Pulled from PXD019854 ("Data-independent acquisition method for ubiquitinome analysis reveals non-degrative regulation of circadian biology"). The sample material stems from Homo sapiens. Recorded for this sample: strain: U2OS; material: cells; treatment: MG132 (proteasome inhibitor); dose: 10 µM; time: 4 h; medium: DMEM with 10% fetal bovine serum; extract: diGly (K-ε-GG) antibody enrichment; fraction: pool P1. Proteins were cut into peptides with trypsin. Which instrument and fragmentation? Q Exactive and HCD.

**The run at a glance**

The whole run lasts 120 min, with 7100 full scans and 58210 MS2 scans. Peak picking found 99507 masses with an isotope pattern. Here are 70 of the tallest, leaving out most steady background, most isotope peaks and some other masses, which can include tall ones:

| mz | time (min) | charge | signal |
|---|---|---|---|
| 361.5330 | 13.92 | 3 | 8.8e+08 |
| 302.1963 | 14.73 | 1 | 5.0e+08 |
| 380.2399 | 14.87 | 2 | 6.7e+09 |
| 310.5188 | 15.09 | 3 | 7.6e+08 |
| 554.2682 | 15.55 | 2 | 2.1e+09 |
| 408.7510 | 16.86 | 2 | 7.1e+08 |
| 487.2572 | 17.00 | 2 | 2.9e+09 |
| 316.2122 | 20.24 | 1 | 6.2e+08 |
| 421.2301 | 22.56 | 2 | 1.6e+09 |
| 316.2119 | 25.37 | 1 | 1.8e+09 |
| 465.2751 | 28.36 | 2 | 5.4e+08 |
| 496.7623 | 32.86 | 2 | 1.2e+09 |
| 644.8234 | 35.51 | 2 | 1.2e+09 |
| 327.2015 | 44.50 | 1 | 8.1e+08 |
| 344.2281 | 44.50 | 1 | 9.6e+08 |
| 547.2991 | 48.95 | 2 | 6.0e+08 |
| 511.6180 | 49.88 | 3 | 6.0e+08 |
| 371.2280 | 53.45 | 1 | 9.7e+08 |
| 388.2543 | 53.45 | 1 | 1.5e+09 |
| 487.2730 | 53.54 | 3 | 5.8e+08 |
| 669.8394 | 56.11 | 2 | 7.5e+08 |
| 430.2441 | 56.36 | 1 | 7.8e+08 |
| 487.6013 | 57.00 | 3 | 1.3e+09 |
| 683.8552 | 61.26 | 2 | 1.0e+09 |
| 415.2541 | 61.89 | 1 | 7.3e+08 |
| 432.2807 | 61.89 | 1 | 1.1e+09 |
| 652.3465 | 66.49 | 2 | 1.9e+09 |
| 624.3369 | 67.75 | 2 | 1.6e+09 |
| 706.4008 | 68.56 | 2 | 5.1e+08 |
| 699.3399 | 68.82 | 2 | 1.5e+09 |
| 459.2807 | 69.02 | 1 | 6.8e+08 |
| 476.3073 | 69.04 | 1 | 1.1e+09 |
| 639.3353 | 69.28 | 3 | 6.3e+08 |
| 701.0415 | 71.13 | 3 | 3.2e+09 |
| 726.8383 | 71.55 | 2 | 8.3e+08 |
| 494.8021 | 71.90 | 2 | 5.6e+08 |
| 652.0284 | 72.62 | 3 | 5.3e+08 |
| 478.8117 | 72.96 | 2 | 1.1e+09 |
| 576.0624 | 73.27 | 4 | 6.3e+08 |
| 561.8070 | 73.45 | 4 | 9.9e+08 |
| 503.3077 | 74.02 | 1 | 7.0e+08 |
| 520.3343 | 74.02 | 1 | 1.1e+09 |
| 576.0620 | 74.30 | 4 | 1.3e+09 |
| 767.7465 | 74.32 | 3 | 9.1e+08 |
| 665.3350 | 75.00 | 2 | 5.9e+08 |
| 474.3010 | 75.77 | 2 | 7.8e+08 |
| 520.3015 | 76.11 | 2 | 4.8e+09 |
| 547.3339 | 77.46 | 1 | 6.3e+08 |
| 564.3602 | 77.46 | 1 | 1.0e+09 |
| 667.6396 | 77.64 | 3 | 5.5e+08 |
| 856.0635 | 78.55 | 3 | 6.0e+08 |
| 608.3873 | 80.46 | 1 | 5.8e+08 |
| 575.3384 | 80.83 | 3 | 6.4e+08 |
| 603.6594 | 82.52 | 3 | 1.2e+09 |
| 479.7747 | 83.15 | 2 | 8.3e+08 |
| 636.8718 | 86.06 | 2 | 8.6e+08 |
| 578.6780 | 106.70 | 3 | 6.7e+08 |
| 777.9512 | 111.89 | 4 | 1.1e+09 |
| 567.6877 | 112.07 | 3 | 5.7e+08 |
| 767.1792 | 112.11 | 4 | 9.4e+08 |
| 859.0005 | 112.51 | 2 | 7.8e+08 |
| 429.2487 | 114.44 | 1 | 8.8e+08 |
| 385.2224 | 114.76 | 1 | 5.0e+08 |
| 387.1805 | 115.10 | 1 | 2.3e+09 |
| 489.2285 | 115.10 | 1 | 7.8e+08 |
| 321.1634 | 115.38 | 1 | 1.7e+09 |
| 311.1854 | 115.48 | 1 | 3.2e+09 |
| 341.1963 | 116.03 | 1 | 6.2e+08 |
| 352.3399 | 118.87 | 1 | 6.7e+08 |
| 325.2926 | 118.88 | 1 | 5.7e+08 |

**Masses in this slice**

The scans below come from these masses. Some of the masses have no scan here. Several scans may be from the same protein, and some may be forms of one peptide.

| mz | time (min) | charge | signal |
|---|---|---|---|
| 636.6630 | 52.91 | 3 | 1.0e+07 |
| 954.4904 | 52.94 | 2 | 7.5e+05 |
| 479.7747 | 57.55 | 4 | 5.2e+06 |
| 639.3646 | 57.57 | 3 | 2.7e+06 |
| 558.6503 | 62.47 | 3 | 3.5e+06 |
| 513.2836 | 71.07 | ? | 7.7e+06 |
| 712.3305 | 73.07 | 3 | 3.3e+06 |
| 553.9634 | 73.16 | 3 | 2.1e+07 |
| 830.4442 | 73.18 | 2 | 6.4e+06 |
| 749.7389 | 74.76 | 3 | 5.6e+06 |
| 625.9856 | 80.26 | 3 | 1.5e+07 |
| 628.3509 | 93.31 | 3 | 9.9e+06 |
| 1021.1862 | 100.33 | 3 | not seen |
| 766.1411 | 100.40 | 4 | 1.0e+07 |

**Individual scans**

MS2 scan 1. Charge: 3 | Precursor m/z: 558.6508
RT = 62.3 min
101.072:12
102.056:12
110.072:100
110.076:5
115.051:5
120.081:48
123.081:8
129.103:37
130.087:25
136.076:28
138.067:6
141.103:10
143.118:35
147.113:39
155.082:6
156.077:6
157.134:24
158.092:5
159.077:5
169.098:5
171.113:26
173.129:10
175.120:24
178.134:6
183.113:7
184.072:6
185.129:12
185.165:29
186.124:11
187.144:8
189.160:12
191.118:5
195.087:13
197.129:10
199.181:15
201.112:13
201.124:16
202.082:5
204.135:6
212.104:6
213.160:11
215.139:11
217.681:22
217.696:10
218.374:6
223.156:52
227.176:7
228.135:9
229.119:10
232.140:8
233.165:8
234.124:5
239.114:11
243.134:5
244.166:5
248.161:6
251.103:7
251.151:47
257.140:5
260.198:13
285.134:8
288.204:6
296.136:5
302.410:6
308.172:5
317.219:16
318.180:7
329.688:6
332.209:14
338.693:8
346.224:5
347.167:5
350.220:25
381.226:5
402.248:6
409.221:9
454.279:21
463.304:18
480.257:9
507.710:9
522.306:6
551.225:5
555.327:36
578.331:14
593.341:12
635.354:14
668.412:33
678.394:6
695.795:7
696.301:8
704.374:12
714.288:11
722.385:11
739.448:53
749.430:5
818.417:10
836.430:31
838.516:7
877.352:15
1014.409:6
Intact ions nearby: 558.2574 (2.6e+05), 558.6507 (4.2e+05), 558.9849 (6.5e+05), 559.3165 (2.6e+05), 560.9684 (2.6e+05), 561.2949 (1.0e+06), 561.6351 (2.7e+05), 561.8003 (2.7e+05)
Peaks accounted for:
147.11  y1 +K
260.20  y2 +L
317.22  y3 +G
454.28  y4 +H
555.33  y5 +T
668.41  y6 +I
739.45  y7 +A
838.52  y8 +V
251.15  b2 +HI
350.22  b3 +V
463.30  b4 +I
578.33  b5 +D
635.35  b6 +G
318.18  b6²⁺
722.39  b7 +S
836.43  b8 +N
129.10  y1-H2O
130.09  y1-NH3
332.21  b3-H2O
704.37  b7-H2O
818.42  b8-H2O
223.16  a2
143.12  VA-CO internal
157.13  AI-CO internal
171.11  VA internal
184.07  SN-H2O internal
185.13  AI internal
185.17  IV-CO internal
187.14  IT-CO internal
195.09  HG internal
197.13  IT-H2O internal
201.12  ID-CO internal
202.08  SN internal
213.16  IV internal
215.14  IT internal
229.12  ID internal
239.11  TH internal
296.14  THG internal
308.17  HGL internal
409.22  ITHG internal
110.07  Imm-H
Match: HIVIDGSNVAITHGLK
How sure: firm, 99%

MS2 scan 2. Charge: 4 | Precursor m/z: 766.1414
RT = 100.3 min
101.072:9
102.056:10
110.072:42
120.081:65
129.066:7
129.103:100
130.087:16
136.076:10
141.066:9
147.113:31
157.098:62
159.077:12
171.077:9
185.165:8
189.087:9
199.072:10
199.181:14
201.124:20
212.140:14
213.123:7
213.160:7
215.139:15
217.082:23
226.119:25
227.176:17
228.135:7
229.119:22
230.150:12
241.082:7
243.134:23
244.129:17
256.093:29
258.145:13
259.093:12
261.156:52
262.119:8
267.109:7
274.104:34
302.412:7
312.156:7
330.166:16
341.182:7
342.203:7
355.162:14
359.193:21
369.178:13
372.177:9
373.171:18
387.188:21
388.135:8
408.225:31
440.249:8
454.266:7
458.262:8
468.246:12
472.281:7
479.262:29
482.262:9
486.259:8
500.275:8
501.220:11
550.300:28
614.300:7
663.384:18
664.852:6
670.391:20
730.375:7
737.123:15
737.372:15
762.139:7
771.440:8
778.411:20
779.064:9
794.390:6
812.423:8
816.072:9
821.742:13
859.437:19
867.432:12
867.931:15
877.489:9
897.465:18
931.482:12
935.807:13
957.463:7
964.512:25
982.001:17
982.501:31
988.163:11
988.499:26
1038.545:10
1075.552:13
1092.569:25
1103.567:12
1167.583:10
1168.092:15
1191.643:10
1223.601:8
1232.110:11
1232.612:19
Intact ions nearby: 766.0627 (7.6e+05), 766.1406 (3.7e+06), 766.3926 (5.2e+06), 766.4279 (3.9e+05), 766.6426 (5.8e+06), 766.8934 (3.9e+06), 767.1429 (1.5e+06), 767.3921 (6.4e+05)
Peaks accounted for:
147.11  y1 +K
261.16  y2 +N
408.23  y3 +F
479.26  y4 +A
550.30  y5 +A
663.38  y6 +I
778.41  y7 +D
964.51  y9 +SV
1092.57  y10 +Q
1191.64  y11 +V
931.48  y16²⁺
982.00  y17²⁺ +T
1038.55  y18²⁺ +I
1167.58  y20²⁺ +EE
1232.11  y21²⁺ +E
821.74  y21³⁺
859.44  y22³⁺ +L
988.16  y26³⁺
157.10  b2 +VG
258.15  b3 +T
373.17  b4 +D
486.26  b5 +L
664.85  b12²⁺
867.43  b15²⁺ +FEE
130.09  y1-NH3
244.13  y2-NH3
1075.55  y10-NH3
1223.60  y21-NH3²⁺
355.16  b4-H2O
468.25  b5-H2O
794.39  b14-NH3²⁺
129.10  a2
230.15  a3
458.26  a5
141.07  GT-H2O internal
159.08  GT internal
189.09  TD-CO internal
199.07  TD-H2O internal
199.18  LL-CO internal
201.12  DL-CO internal
215.14  IT internal
217.08  TD internal
227.18  LL internal
228.14  VQ internal
229.12  DL internal
241.08  EE-H2O internal
243.13  LE internal
256.09  GTD-H2O internal
259.09  EE internal
262.12  FN internal
267.11  EH internal
274.10  GTD internal
312.16  TDL-H2O internal
330.17  TDL internal
342.20  DLL internal
372.18  LEE internal
387.19  GTDL internal
388.14  EEE internal
472.28  EITK internal
501.22  LEEE internal
101.07  Imm-Q
102.06  Imm-E
110.07  Imm-H
120.08  Imm-F
867.93  b15²⁺ isotope
982.50  y17²⁺ isotope
988.50  y26³⁺ isotope
1168.09  y20²⁺ isotope
1232.61  y21²⁺ isotope
Match: VGTDLLEEEITKFEEHVQSVDIAAFNK
How sure: firm, 99%

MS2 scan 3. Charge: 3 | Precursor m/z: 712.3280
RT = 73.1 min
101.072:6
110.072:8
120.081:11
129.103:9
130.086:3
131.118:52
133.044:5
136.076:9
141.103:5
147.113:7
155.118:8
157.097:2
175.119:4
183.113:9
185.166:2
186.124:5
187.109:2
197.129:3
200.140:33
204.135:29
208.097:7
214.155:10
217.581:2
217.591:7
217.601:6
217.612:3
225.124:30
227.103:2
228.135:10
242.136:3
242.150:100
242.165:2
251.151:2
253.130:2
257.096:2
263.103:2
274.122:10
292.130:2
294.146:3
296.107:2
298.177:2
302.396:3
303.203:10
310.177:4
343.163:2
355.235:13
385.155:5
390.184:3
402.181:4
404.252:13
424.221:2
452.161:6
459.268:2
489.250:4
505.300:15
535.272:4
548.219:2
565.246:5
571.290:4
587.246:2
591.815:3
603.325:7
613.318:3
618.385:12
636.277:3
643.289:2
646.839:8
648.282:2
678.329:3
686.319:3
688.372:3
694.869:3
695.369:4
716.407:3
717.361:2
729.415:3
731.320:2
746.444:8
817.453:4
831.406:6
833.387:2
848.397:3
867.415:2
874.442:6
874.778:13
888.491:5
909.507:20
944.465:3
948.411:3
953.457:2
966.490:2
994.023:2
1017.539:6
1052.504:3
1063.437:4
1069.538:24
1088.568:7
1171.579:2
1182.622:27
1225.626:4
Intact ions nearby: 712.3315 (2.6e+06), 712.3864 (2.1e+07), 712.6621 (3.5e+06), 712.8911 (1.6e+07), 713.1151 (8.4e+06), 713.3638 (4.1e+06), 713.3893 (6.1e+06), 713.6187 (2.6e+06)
Peaks accounted for:
147.11  y1 +K
310.18  y2 +Y
424.22  y3 +N
571.29  y4 +F
686.32  y5 +D
833.39  y6 +F
948.41  y7 +D
1063.44  y8 +D
390.18  b2 +M[Oxidation]K[GG]
489.25  b3 +V
717.36  b5 +VE
831.41  b6 +N
129.10  y1-H2O
130.09  y1-NH3
587.25  y9-H2O²⁺
643.29  b10-NH3²⁺
101.07  Imm-Q
120.08  Imm-F
136.08  Imm-Y
Match: M[Oxidation]K[GG]VVENLQDDFDFNYK
How sure: good, 90%
Further peaks fit a co-eluting peptide: LQLC[Carbamidomethyl]YQLTTVGK, 2+, precursor 712.39. Ions: y2 204.14, b2 242.15, y3 303.20, b3 355.24, y4 404.25, y5 505.30, y6 618.39, b5 678.33, y7 746.44, y8 909.51, y9 1069.54, y10 1182.62

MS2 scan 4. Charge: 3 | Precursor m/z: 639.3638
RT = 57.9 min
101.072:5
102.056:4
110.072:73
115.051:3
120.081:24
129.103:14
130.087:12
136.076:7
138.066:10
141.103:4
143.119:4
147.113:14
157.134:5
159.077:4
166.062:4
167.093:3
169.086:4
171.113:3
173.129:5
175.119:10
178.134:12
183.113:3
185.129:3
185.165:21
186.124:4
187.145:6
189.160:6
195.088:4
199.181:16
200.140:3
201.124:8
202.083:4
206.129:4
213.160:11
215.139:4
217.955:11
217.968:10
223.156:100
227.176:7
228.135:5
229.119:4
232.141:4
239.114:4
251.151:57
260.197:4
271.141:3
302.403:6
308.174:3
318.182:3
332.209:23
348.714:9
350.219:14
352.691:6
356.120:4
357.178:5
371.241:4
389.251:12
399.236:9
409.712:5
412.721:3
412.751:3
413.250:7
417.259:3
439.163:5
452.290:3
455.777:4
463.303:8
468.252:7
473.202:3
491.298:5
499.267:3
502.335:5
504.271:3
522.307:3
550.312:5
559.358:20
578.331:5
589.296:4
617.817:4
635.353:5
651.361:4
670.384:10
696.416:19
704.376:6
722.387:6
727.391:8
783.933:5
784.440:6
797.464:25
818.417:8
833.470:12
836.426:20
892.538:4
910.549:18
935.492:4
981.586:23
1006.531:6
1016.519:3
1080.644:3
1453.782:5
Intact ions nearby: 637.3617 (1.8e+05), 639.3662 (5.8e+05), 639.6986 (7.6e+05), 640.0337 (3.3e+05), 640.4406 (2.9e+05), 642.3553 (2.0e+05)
Against scan 1, this peptide measures about 242.14 Da heavier. Shared peaks include scan 1's b3, b4, b5, b6, b6²⁺, b7, b8 and y1. Moved by the same mass: scan 1's y2 to 502.34 (y3 here), y3 to 559.36 (y4 here), y4 to 696.42 (y5 here), y5 to 797.46 (y6 here), y6 to 910.55 (y7 here).
Peaks accounted for:
147.11  y1 +K
389.25  y2 +K[GG]
502.34  y3 +L
559.36  y4 +G
696.42  y5 +H
348.71  y5²⁺
797.46  y6 +T
399.24  y6²⁺
910.55  y7 +I
455.78  y7²⁺
981.59  y8 +A
491.30  y8²⁺
1080.64  y9 +V
1453.78  y13
727.39  y13²⁺
783.93  y14²⁺ +I
833.47  y15²⁺ +V
251.15  b2 +HI
350.22  b3 +V
463.30  b4 +I
578.33  b5 +D
635.35  b6 +G
318.18  b6²⁺
722.39  b7 +S
836.43  b8 +N
935.49  b9 +V
468.25  b9²⁺
1006.53  b10 +A
129.10  y1-H2O
130.09  y1-NH3
371.24  y2-H2O
892.54  y7-H2O
332.21  b3-H2O
704.38  b7-H2O
352.69  b7-H2O²⁺
818.42  b8-H2O
409.71  b8-H2O²⁺
223.16  a2
143.12  VA-CO internal
157.13  AI-CO internal
167.09  HG-CO internal
171.11  VA internal
185.13  AI internal
185.17  IV-CO internal
187.15  IT-CO internal
195.09  HG internal
201.12  ID-CO internal
202.08  SN internal
213.16  IV internal
215.14  IT internal
229.12  ID internal
239.11  TH internal
308.17  HGL internal
413.25  GLK[GG] internal
550.31  HGLK[GG] internal
110.07  Imm-H
784.44  y14²⁺ isotope
Match: HIVIDGSNVAITHGLK[GG]K
How sure: firm, 99%

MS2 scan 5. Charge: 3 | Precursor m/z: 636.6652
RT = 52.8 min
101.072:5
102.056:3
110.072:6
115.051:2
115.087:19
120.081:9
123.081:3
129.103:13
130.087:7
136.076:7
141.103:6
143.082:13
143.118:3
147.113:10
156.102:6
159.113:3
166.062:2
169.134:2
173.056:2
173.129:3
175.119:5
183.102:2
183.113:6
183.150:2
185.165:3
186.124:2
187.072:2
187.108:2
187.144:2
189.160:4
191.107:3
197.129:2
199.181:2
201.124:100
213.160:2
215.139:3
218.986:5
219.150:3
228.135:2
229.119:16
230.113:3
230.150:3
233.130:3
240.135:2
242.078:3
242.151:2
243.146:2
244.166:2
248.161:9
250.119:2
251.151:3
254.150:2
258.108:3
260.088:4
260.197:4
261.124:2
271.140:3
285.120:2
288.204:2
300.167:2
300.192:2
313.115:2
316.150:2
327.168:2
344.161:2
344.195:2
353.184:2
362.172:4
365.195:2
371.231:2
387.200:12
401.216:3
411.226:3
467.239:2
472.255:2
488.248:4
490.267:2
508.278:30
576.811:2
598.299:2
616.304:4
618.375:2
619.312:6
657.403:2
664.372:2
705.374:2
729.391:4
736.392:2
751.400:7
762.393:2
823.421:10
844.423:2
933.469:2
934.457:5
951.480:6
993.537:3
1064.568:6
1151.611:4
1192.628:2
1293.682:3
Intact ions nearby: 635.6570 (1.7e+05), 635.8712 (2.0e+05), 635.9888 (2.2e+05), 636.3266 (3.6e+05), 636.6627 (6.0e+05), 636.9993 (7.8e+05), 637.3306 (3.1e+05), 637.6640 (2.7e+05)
Peaks accounted for:
147.11  y1 +K
248.16  y2 +T
411.23  y3 +Y
508.28  y4 +P
736.39  y6 +VE
823.42  y7 +S
951.48  y8 +Q
1064.57  y9 +I
1192.63  y10 +Q
1293.68  y11 +T
229.12  b2 +DI
316.15  b3 +S
844.42  b7
129.10  y1-H2O
130.09  y1-NH3
230.15  y2-H2O
490.27  y4-H2O
619.31  y5-H2O
933.47  y8-H2O
934.46  y8-NH3
467.24  y8-H2O²⁺
201.12  a2
159.11  SV-CO internal
187.11  SV internal
230.11  TQ internal
233.13  PY-CO internal
242.15  QI internal
261.12  PY internal
300.17  GK[GG] internal
344.16  PYT-H2O internal
344.20  K[GG]T internal
362.17  PYT internal
387.20  SGK[GG] internal
401.22  GK[GG]T internal
472.26  K[GG]TQ internal
488.25  SGK[GG]T internal
101.07  Imm-Q
102.06  Imm-E
136.08  Imm-Y
Match: DISGK[GG]TQIQSVEPYTK
How sure: firm, 99%

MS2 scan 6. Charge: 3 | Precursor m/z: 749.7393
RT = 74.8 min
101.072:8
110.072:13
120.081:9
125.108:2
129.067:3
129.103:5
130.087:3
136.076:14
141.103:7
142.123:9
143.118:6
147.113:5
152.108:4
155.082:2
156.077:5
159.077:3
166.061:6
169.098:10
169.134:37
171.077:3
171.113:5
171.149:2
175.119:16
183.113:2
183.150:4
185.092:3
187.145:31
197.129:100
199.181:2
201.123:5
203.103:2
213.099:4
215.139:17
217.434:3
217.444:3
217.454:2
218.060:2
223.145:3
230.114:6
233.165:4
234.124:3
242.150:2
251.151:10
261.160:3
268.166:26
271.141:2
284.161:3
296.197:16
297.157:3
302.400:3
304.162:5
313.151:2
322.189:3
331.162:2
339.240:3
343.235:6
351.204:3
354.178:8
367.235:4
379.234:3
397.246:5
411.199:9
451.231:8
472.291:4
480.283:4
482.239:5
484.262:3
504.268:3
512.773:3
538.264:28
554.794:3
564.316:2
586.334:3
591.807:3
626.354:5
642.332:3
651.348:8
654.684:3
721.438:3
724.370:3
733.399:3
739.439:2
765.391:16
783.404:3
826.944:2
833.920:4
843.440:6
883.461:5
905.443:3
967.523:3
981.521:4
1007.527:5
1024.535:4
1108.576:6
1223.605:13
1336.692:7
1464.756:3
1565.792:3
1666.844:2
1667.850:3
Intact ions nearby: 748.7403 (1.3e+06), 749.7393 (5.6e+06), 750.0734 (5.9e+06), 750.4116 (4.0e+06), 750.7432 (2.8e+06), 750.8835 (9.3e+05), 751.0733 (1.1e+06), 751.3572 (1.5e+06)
Peaks accounted for:
175.12  y1 +R
304.16  y2 +E
451.23  y3 +F
538.26  y4 +S
651.35  y5 +I
765.39  y6 +N
1007.53  y7 +K[GG]
504.27  y7²⁺
1108.58  y8 +T
554.79  y8²⁺
1223.61  y9 +D
1336.69  y10 +L
1464.76  y11 +Q
1565.79  y12 +T
783.40  y12²⁺
1666.84  y13 +T
833.92  y13²⁺
883.46  y14²⁺ +V
981.52  y16²⁺ +PV
654.68  y16³⁺
215.14  b2 +LT
724.37  y11-NH3²⁺
197.13  b2-H2O
268.17  b3-H2O
733.40  b13-NH3²⁺
187.15  a2
141.10  AP-CO internal
169.10  AP internal
183.11  VT-H2O internal
185.09  TT-H2O internal
201.12  VT internal
203.10  TT internal
230.11  TQ internal
242.15  QL internal
296.20  PVV internal
313.15  TTQ-H2O internal
331.16  TTQ internal
367.24  APVV internal
397.25  PVVT internal
626.35  PVVTTQ internal
101.07  Imm-Q
120.08  Imm-F
1667.85  y13 isotope
Match: LTAPVVTTQLDTK[GG]NISFER
How sure: firm, 99%

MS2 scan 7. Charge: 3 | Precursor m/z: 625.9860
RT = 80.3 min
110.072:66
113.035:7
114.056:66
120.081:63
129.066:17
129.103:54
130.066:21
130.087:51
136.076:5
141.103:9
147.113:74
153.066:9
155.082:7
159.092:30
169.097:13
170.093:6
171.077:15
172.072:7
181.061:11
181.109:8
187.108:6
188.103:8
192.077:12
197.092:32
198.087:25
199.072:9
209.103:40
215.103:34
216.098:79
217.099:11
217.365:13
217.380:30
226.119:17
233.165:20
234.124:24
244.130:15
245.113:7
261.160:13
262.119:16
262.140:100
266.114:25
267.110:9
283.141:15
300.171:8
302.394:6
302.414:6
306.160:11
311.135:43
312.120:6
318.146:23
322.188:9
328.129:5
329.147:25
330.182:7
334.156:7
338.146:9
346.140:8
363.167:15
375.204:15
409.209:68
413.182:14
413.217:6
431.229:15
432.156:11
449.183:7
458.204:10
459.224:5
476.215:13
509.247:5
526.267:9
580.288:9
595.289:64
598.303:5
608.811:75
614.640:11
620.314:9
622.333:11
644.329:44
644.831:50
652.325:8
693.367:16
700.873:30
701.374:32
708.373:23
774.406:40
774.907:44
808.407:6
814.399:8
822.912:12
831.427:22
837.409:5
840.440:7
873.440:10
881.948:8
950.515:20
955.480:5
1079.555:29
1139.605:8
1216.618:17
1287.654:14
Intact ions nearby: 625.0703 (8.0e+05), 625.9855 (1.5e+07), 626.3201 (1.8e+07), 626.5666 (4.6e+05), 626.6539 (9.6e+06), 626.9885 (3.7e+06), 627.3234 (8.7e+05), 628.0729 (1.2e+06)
Peaks accounted for:
147.11  y1 +K
262.14  y2 +D
409.21  y3 +F
595.29  y4 +W
708.37  y5 +I
950.52  y6 +K[GG]
1079.56  y7 +E
1216.62  y8 +H
608.81  y8²⁺
1287.65  y9 +A
644.33  y9²⁺
700.87  y10²⁺ +L
774.41  y11²⁺ +F
831.43  y12²⁺ +N
881.95  y13²⁺ +T
114.06  b1 +[Acetyl]-A
215.10  b2 +T
329.15  b3 +N
476.22  b4 +F
129.10  y1-H2O
130.09  y1-NH3
244.13  y2-H2O
245.11  y2-NH3
822.91  y12-NH3²⁺
873.44  y13-NH3²⁺
197.09  b2-H2O
311.14  b3-H2O
312.12  b3-NH3
458.20  b4-H2O
187.11  a2
620.31  precursor-NH3³⁺
181.11  AH-CO internal
188.10  TN-CO internal
198.09  TN-H2O internal
209.10  AH internal
216.10  TN internal
233.17  FL-CO internal
234.12  NF-CO internal
261.16  FL internal
262.12  NF internal
267.11  HE internal
300.17  IW internal
306.16  WF-CO internal
322.19  LAH internal
334.16  WF internal
338.15  AHE internal
363.17  TNF internal
375.20  NFL internal
449.18  WFD internal
509.25  HEK[GG] internal
580.29  AHEK[GG] internal
622.33  HEK[GG]I internal
110.07  Imm-H
120.08  Imm-F
159.09  Imm-W
217.10  TN internal isotope
644.83  y9²⁺ isotope
701.37  y10²⁺ isotope
774.91  y11²⁺ isotope
Match: [Acetyl]-ATNFLAHEK[GG]IWFDK
How sure: firm, 99%

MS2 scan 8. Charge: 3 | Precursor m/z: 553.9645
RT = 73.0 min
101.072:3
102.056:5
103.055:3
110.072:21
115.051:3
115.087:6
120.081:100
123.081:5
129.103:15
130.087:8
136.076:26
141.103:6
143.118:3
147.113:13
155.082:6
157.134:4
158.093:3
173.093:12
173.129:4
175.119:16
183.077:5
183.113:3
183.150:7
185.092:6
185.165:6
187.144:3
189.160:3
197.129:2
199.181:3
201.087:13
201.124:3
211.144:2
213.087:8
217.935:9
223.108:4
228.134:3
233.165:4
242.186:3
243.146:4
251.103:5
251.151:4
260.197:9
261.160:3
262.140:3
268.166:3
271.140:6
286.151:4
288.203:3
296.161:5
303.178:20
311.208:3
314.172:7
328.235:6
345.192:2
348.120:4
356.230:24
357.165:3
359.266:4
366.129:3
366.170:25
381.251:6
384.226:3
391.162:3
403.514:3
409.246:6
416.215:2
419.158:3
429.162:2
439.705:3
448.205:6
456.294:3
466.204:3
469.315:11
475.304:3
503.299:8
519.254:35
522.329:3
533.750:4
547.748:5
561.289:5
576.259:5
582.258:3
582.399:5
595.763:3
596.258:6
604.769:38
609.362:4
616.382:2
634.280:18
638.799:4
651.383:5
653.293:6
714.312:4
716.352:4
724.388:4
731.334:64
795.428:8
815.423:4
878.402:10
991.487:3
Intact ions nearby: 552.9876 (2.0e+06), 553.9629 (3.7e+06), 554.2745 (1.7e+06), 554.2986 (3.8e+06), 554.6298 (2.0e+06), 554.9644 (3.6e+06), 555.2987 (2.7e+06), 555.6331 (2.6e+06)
Peaks accounted for:
175.12  y1 +R
303.18  y2 +Q
519.25  y4 +SE
634.28  y5 +D
731.33  y6 +P
366.17  y6²⁺
878.40  y7 +F
439.71  y7²⁺
991.49  y8 +I
201.09  b2 +EA
314.17  b3 +L
158.09  y1-NH3
286.15  y2-NH3
714.31  y6-NH3
357.17  y6-H2O²⁺
183.08  b2-H2O
296.16  b3-H2O
409.25  b4-H2O
651.38  b5-H2O
102.06  a1
173.09  a2
185.09  PD-CO internal
213.09  PD internal
233.17  IF-CO internal
261.16  IF internal
328.24  LK[GG]-CO internal
356.23  LK[GG] internal
429.16  PDSE internal
469.32  LLK[GG] internal
503.30  K[GG]IF internal
582.40  LLK[GG]I internal
616.38  LK[GG]IF internal
101.07  Imm-Q
120.08  Imm-F
Match: EALLK[GG]IFPDSEQR
How sure: firm, 99%

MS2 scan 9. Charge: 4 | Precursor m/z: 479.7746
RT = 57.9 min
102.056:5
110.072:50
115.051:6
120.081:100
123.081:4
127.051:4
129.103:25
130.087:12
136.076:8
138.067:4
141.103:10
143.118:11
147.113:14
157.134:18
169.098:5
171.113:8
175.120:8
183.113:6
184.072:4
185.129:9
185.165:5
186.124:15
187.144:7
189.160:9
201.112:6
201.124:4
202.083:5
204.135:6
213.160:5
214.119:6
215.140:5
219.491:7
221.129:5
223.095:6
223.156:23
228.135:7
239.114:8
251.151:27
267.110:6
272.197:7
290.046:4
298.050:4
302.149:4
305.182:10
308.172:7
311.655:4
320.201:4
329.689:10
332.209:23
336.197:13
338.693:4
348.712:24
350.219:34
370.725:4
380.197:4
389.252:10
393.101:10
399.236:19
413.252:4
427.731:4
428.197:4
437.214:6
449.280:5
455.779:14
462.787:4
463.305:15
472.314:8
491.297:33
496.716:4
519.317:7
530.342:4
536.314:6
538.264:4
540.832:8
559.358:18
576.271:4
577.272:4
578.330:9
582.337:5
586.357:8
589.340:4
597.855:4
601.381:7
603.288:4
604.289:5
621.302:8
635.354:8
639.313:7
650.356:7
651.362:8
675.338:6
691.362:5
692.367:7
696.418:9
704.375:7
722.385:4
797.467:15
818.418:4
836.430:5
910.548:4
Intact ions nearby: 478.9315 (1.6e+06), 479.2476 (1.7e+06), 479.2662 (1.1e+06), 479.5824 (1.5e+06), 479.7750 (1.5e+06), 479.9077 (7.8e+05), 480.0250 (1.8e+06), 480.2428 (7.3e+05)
The same neutral mass as scan 4, at another charge and at about the same time. The peaks in common include that scan's y4, y5, y5²⁺, y6, y6²⁺, y7, y7²⁺ and y8²⁺.
Peaks accounted for:
147.11  y1 +K
389.25  y2 +K[GG]
559.36  y4 +GL
696.42  y5 +H
348.71  y5²⁺
797.47  y6 +T
399.24  y6²⁺
910.55  y7 +I
455.78  y7²⁺
491.30  y8²⁺ +A
540.83  y9²⁺ +V
597.86  y10²⁺ +N
251.15  b2 +HI
350.22  b3 +V
463.31  b4 +I
578.33  b5 +D
635.35  b6 +G
722.39  b7 +S
836.43  b8 +N
129.10  y1-H2O
130.09  y1-NH3
589.34  y10-NH3²⁺
332.21  b3-H2O
704.38  b7-H2O
818.42  b8-H2O
223.16  a2
143.12  VA-CO internal
157.13  AI-CO internal
171.11  VA internal
184.07  SN-H2O internal
185.13  AI internal
185.17  IV-CO internal
186.12  NV-CO internal
187.14  IT-CO internal
202.08  SN internal
213.16  IV internal
214.12  NV internal
215.14  IT internal
239.11  TH internal
308.17  HGL internal
413.25  GLK[GG] internal
110.07  Imm-H
Match: HIVIDGSNVAITHGLK[GG]K
How sure: firm, 99%

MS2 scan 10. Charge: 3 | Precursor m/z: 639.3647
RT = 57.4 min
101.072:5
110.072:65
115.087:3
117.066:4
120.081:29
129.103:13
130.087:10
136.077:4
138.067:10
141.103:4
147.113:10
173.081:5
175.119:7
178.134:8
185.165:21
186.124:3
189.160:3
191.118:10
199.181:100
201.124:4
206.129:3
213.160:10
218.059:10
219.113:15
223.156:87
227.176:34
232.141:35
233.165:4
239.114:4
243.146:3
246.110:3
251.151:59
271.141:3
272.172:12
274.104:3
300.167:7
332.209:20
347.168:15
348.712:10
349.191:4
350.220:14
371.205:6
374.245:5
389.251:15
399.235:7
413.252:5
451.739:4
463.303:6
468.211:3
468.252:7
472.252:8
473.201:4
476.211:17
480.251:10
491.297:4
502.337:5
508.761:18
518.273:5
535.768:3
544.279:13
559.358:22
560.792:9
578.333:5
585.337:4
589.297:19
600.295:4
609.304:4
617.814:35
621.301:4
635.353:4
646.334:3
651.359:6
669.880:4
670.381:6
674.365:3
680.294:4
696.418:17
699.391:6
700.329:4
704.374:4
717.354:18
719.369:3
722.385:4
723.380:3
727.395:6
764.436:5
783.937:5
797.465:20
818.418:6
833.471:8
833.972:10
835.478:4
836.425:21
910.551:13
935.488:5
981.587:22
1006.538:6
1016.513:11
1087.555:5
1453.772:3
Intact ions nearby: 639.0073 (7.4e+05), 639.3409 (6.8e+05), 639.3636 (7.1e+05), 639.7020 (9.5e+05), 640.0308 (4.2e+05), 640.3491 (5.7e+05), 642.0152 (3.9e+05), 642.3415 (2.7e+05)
Same precursor as scan 4. Shared peaks include that scan's y6²⁺, y7, y8, y8²⁺, y13, y13²⁺, y14²⁺ and y15²⁺.
Peaks accounted for:
147.11  y1 +K
389.25  y2 +K[GG]
502.34  y3 +L
559.36  y4 +G
696.42  y5 +H
348.71  y5²⁺
797.47  y6 +T
399.24  y6²⁺
910.55  y7 +I
981.59  y8 +A
491.30  y8²⁺
669.88  y12²⁺
1453.77  y13 +D
727.40  y13²⁺
783.94  y14²⁺ +I
833.47  y15²⁺ +V
251.15  b2 +HI
350.22  b3 +V
463.30  b4 +I
578.33  b5 +D
635.35  b6 +G
722.39  b7 +S
836.43  b8 +N
935.49  b9 +V
468.25  b9²⁺
1006.54  b10 +A
129.10  y1-H2O
130.09  y1-NH3
332.21  b3-H2O
704.37  b7-H2O
818.42  b8-H2O
223.16  a2
185.17  IV-CO internal
213.16  IV internal
239.11  TH internal
413.25  GLK[GG] internal
110.07  Imm-H
670.38  y12²⁺ isotope
833.97  y15²⁺ isotope
Match: HIVIDGSNVAITHGLK[GG]K
How sure: firm, 99%

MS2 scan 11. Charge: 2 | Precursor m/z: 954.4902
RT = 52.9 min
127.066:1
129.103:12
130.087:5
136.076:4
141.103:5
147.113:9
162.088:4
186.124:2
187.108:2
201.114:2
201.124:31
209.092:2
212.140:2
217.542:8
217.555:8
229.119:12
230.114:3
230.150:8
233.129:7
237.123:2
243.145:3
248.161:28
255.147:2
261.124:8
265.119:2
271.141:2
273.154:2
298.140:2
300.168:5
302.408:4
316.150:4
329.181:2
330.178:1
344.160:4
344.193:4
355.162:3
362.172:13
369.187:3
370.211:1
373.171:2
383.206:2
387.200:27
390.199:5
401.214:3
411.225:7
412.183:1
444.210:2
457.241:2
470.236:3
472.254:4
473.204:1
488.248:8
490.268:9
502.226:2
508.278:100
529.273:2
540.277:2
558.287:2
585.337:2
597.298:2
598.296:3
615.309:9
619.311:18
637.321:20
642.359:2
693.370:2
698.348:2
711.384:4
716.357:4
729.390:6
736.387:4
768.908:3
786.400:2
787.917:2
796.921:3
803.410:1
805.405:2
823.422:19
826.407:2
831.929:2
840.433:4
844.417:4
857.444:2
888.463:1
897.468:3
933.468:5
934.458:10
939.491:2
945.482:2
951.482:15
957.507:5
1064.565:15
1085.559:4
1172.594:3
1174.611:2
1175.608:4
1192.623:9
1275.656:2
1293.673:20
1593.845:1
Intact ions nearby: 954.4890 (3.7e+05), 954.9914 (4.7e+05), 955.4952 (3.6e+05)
The same neutral mass as scan 5, in a different charge state and at about the same time. The peaks in common include that scan's y3, y4, y6, y7, y8, y9, y10 and y11.
Peaks accounted for:
147.11  y1 +K
248.16  y2 +T
411.23  y3 +Y
508.28  y4 +P
637.32  y5 +E
736.39  y6 +V
823.42  y7 +S
951.48  y8 +Q
1064.57  y9 +I
1192.62  y10 +Q
1293.67  y11 +T
796.92  y13²⁺ +GK[GG]
840.43  y14²⁺ +S
229.12  b2 +DI
316.15  b3 +S
373.17  b4 +G
615.31  b5 +K[GG]
716.36  b6 +T
844.42  b7 +Q
957.51  b8 +I
1085.56  b9 +Q
1172.59  b10 +S
129.10  y1-H2O
130.09  y1-NH3
230.15  y2-H2O
490.27  y4-H2O
619.31  y5-H2O
805.41  y7-H2O
933.47  y8-H2O
934.46  y8-NH3
1174.61  y10-H2O
1175.61  y10-NH3
1275.66  y11-H2O
787.92  y13-H2O²⁺
831.93  y14-NH3²⁺
888.46  y15-NH3²⁺
298.14  b3-H2O
355.16  b4-H2O
597.30  b5-H2O
698.35  b6-H2O
826.41  b7-H2O
939.49  b8-H2O
201.12  a2
945.48  precursor-H2O²⁺
187.11  SV internal
230.11  TQ internal
233.13  PY-CO internal
237.12  YT-CO internal
261.12  PY internal
265.12  YT internal
300.17  GK[GG] internal
329.18  IQS internal
344.16  PYT-H2O internal
344.19  K[GG]T internal
362.17  PYT internal
369.19  SGK[GG]-H2O internal
370.21  QIQ internal
383.21  GK[GG]T-H2O internal
387.20  SGK[GG] internal
401.21  GK[GG]T internal
444.21  QSVE internal
457.24  QIQS internal
472.25  K[GG]TQ internal
488.25  SGK[GG]T internal
529.27  GK[GG]TQ internal
585.34  K[GG]TQI internal
136.08  Imm-Y
Match: DISGK[GG]TQIQSVEPYTK
How sure: firm, 99%

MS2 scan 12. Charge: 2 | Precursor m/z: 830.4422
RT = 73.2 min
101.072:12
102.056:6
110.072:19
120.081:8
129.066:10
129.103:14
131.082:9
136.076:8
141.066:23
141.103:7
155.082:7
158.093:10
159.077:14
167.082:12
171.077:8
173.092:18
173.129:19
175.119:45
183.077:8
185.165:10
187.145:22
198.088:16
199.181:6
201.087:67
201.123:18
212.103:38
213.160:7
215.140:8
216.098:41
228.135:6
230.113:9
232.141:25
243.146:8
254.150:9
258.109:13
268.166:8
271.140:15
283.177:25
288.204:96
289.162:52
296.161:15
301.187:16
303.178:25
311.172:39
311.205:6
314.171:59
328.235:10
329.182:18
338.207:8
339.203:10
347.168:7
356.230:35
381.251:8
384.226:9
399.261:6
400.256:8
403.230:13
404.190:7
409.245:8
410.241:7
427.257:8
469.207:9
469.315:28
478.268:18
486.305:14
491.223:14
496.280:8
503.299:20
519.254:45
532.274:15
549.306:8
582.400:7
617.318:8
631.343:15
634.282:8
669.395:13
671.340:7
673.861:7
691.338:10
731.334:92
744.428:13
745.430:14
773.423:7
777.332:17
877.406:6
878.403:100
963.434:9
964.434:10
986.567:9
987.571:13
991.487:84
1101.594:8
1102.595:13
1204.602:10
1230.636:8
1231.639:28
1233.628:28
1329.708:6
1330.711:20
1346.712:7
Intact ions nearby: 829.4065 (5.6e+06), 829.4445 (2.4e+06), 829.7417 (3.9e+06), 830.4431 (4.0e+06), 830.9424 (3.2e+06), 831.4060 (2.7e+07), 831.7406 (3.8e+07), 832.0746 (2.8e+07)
The same neutral mass as scan 8, at another charge and at about the same time. Shared peaks include scan 8's b3, y1, y2, y4, y5, y6, y7 and y8.
Peaks accounted for:
175.12  y1 +R
303.18  y2 +Q
519.25  y4 +SE
634.28  y5 +D
731.33  y6 +P
878.40  y7 +F
991.49  y8 +I
1233.63  y9 +K[GG]
617.32  y9²⁺
1346.71  y10 +L
673.86  y10²⁺
201.09  b2 +EA
314.17  b3 +L
427.26  b4 +L
669.40  b5 +K[GG]
158.09  y1-NH3
183.08  b2-H2O
296.16  b3-H2O
409.25  b4-H2O
102.06  a1
173.09  a2
399.26  a4
469.32  LLK[GG] internal
503.30  K[GG]IF internal
582.40  LLK[GG]I internal
101.07  Imm-Q
120.08  Imm-F
Match: EALLK[GG]IFPDSEQR
How sure: firm, 99%

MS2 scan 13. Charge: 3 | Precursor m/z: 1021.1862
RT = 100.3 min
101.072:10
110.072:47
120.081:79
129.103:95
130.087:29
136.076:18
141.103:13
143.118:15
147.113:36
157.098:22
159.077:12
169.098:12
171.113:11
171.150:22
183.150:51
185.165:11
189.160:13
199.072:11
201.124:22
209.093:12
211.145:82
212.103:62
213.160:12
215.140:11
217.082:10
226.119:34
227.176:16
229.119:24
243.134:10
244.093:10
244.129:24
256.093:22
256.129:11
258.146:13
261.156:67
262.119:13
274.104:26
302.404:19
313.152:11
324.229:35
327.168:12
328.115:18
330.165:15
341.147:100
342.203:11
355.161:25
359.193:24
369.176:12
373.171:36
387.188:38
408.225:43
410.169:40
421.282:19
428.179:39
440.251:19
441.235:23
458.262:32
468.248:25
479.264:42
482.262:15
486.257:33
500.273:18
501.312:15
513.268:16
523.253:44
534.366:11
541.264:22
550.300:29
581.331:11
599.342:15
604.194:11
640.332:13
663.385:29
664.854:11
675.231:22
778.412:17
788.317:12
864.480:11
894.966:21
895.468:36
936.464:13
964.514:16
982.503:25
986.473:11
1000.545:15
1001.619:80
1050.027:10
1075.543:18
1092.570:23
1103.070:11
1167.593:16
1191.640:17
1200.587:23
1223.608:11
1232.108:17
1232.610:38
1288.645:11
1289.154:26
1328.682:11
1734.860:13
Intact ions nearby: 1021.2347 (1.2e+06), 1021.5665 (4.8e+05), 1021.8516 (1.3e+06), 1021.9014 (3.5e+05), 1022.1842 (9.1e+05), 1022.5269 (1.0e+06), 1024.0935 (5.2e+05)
Same neutral mass as scan 2, at another charge and at about the same time. Shared peaks include scan 2's y5, y6, y7, y9, y10, y11, y20²⁺ and y21²⁺.
Peaks accounted for:
147.11  y1 +K
261.16  y2 +N
408.23  y3 +F
479.26  y4 +A
550.30  y5 +A
663.39  y6 +I
778.41  y7 +D
964.51  y9 +SV
1092.57  y10 +Q
1191.64  y11 +V
1103.07  y19²⁺
1167.59  y20²⁺ +E
1232.11  y21²⁺ +E
1288.65  y22²⁺ +L
157.10  b2 +VG
258.15  b3 +T
373.17  b4 +D
486.26  b5 +L
599.34  b6 +L
986.47  b9 +EEE
664.85  b12²⁺ +ITK
130.09  y1-NH3
244.13  y2-NH3
1075.54  y10-NH3
1223.61  y21-NH3²⁺
355.16  b4-H2O
468.25  b5-H2O
581.33  b6-H2O
129.10  a2
458.26  a5
256.09  GTD-H2O internal
274.10  GTD internal
330.17  TDL internal
342.20  DLL internal
387.19  GTDL internal
101.07  Imm-Q
110.07  Imm-H
120.08  Imm-F
1232.61  y21²⁺ isotope
1289.15  y22²⁺ isotope
Match: VGTDLLEEEITKFEEHVQSVDIAAFNK
How sure: firm, 99%

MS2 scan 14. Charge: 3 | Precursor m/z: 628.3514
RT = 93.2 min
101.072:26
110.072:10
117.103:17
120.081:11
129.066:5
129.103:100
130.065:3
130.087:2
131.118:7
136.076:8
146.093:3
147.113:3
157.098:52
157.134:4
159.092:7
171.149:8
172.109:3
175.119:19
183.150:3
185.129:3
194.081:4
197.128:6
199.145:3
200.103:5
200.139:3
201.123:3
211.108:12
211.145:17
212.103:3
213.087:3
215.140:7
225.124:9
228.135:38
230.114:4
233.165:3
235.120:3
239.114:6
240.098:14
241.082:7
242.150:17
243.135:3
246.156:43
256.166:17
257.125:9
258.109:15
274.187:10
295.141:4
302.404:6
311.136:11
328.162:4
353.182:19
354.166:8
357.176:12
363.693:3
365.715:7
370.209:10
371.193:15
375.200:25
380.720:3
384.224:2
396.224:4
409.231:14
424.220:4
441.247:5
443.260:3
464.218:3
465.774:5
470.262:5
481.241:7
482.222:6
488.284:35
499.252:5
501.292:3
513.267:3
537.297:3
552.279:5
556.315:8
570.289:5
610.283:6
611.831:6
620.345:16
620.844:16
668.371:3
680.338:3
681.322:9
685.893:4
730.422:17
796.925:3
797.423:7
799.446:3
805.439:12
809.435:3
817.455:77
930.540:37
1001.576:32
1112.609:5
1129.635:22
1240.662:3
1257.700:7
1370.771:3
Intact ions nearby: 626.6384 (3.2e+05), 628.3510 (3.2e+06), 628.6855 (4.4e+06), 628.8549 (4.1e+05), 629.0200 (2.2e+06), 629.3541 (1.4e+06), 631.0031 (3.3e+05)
Peaks accounted for:
175.12  y1 +R
246.16  y2 +A
375.20  y3 +E
488.28  y4 +L
730.42  y5 +K[GG]
365.72  y5²⁺
817.46  y6 +S
409.23  y6²⁺
930.54  y7 +I
465.77  y7²⁺
1001.58  y8 +A
501.29  y8²⁺
1129.64  y9 +Q
1257.70  y10 +Q
1370.77  y11 +L
685.89  y11²⁺
157.10  b2 +GV
256.17  b3 +V
384.22  b4 +Q
513.27  b5 +E
799.45  y6-H2O
1112.61  y9-NH3
556.32  y9-H2O²⁺
1240.66  y10-NH3
620.35  y10-H2O²⁺
805.44  y13-H2O²⁺
129.10  a2
157.13  AI-CO internal
171.15  VV-CO internal
172.11  QA-CO internal
185.13  AI internal
199.15  VV internal
200.10  QA internal
200.14  VQ-CO internal
201.12  IS internal
215.14  EL-CO internal
225.12  EL-H2O internal
228.14  VQ internal
230.11  QE-CO internal
240.10  QE-H2O internal
242.15  LQ internal
243.14  EL internal
257.13  QQ internal
258.11  QE internal
328.16  QQA internal
353.18  QEL-H2O internal
357.18  VQE internal
370.21  LQQ internal
371.19  QEL internal
441.25  LQQA internal
443.26  ISK[GG] internal
470.26  VQEL internal
499.25  QELQ internal
101.07  Imm-Q
620.84  y10-H2O²⁺ isotope
Match: GVVQELQQAISK[GG]LEAR
How sure: firm, 99%

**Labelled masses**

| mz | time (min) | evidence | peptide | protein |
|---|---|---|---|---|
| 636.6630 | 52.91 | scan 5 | DISGK[GG]TQIQSVEPYTK | STAT3 |
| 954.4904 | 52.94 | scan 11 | DISGK[GG]TQIQSVEPYTK | STAT3 |
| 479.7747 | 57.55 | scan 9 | HIVIDGSNVAITHGLK[GG]K | N4BP1 |
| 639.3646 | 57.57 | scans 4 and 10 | HIVIDGSNVAITHGLK[GG]K | N4BP1 |
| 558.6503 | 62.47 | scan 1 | HIVIDGSNVAITHGLK | N4BP1 |
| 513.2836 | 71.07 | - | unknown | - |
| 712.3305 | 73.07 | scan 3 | M[Oxidation]K[GG]VVENLQDDFDFNYK | STAT3 |
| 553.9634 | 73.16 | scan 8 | EALLK[GG]IFPDSEQR | N4BP1 |
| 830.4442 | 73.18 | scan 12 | EALLK[GG]IFPDSEQR | N4BP1 |
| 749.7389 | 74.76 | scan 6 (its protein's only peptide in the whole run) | LTAPVVTTQLDTK[GG]NISFER | ANKRD13B (rests on one peptide) |
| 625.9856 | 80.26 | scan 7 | [Acetyl]-ATNFLAHEK[GG]IWFDK | EEF1D |
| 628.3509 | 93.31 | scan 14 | GVVQELQQAISK[GG]LEAR | EEF1D |
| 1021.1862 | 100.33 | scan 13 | VGTDLLEEEITKFEEHVQSVDIAAFNK | EEF1D |
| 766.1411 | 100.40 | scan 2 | VGTDLLEEEITKFEEHVQSVDIAAFNK | EEF1D |

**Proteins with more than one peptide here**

- Scans 1, 4, 8, 9, 10 and 12: 3 peptides of NEDD4-binding protein 1 (N4BP1, O75113). These scans cover residues 619-635 and 859-871 of its 896 residues.
- Scans 2, 7, 13 and 14: 3 peptides of Elongation factor 1-delta (EEF1D, P29692). These scans cover residues 2-15, 96-111 and 254-280 of its 281 residues.
- Scans 3, 5 and 11: 2 peptides of Signal transducer and activator of transcription 3 (STAT3, P40763). These scans cover residues 162-177 and 627-642 of its 770 residues.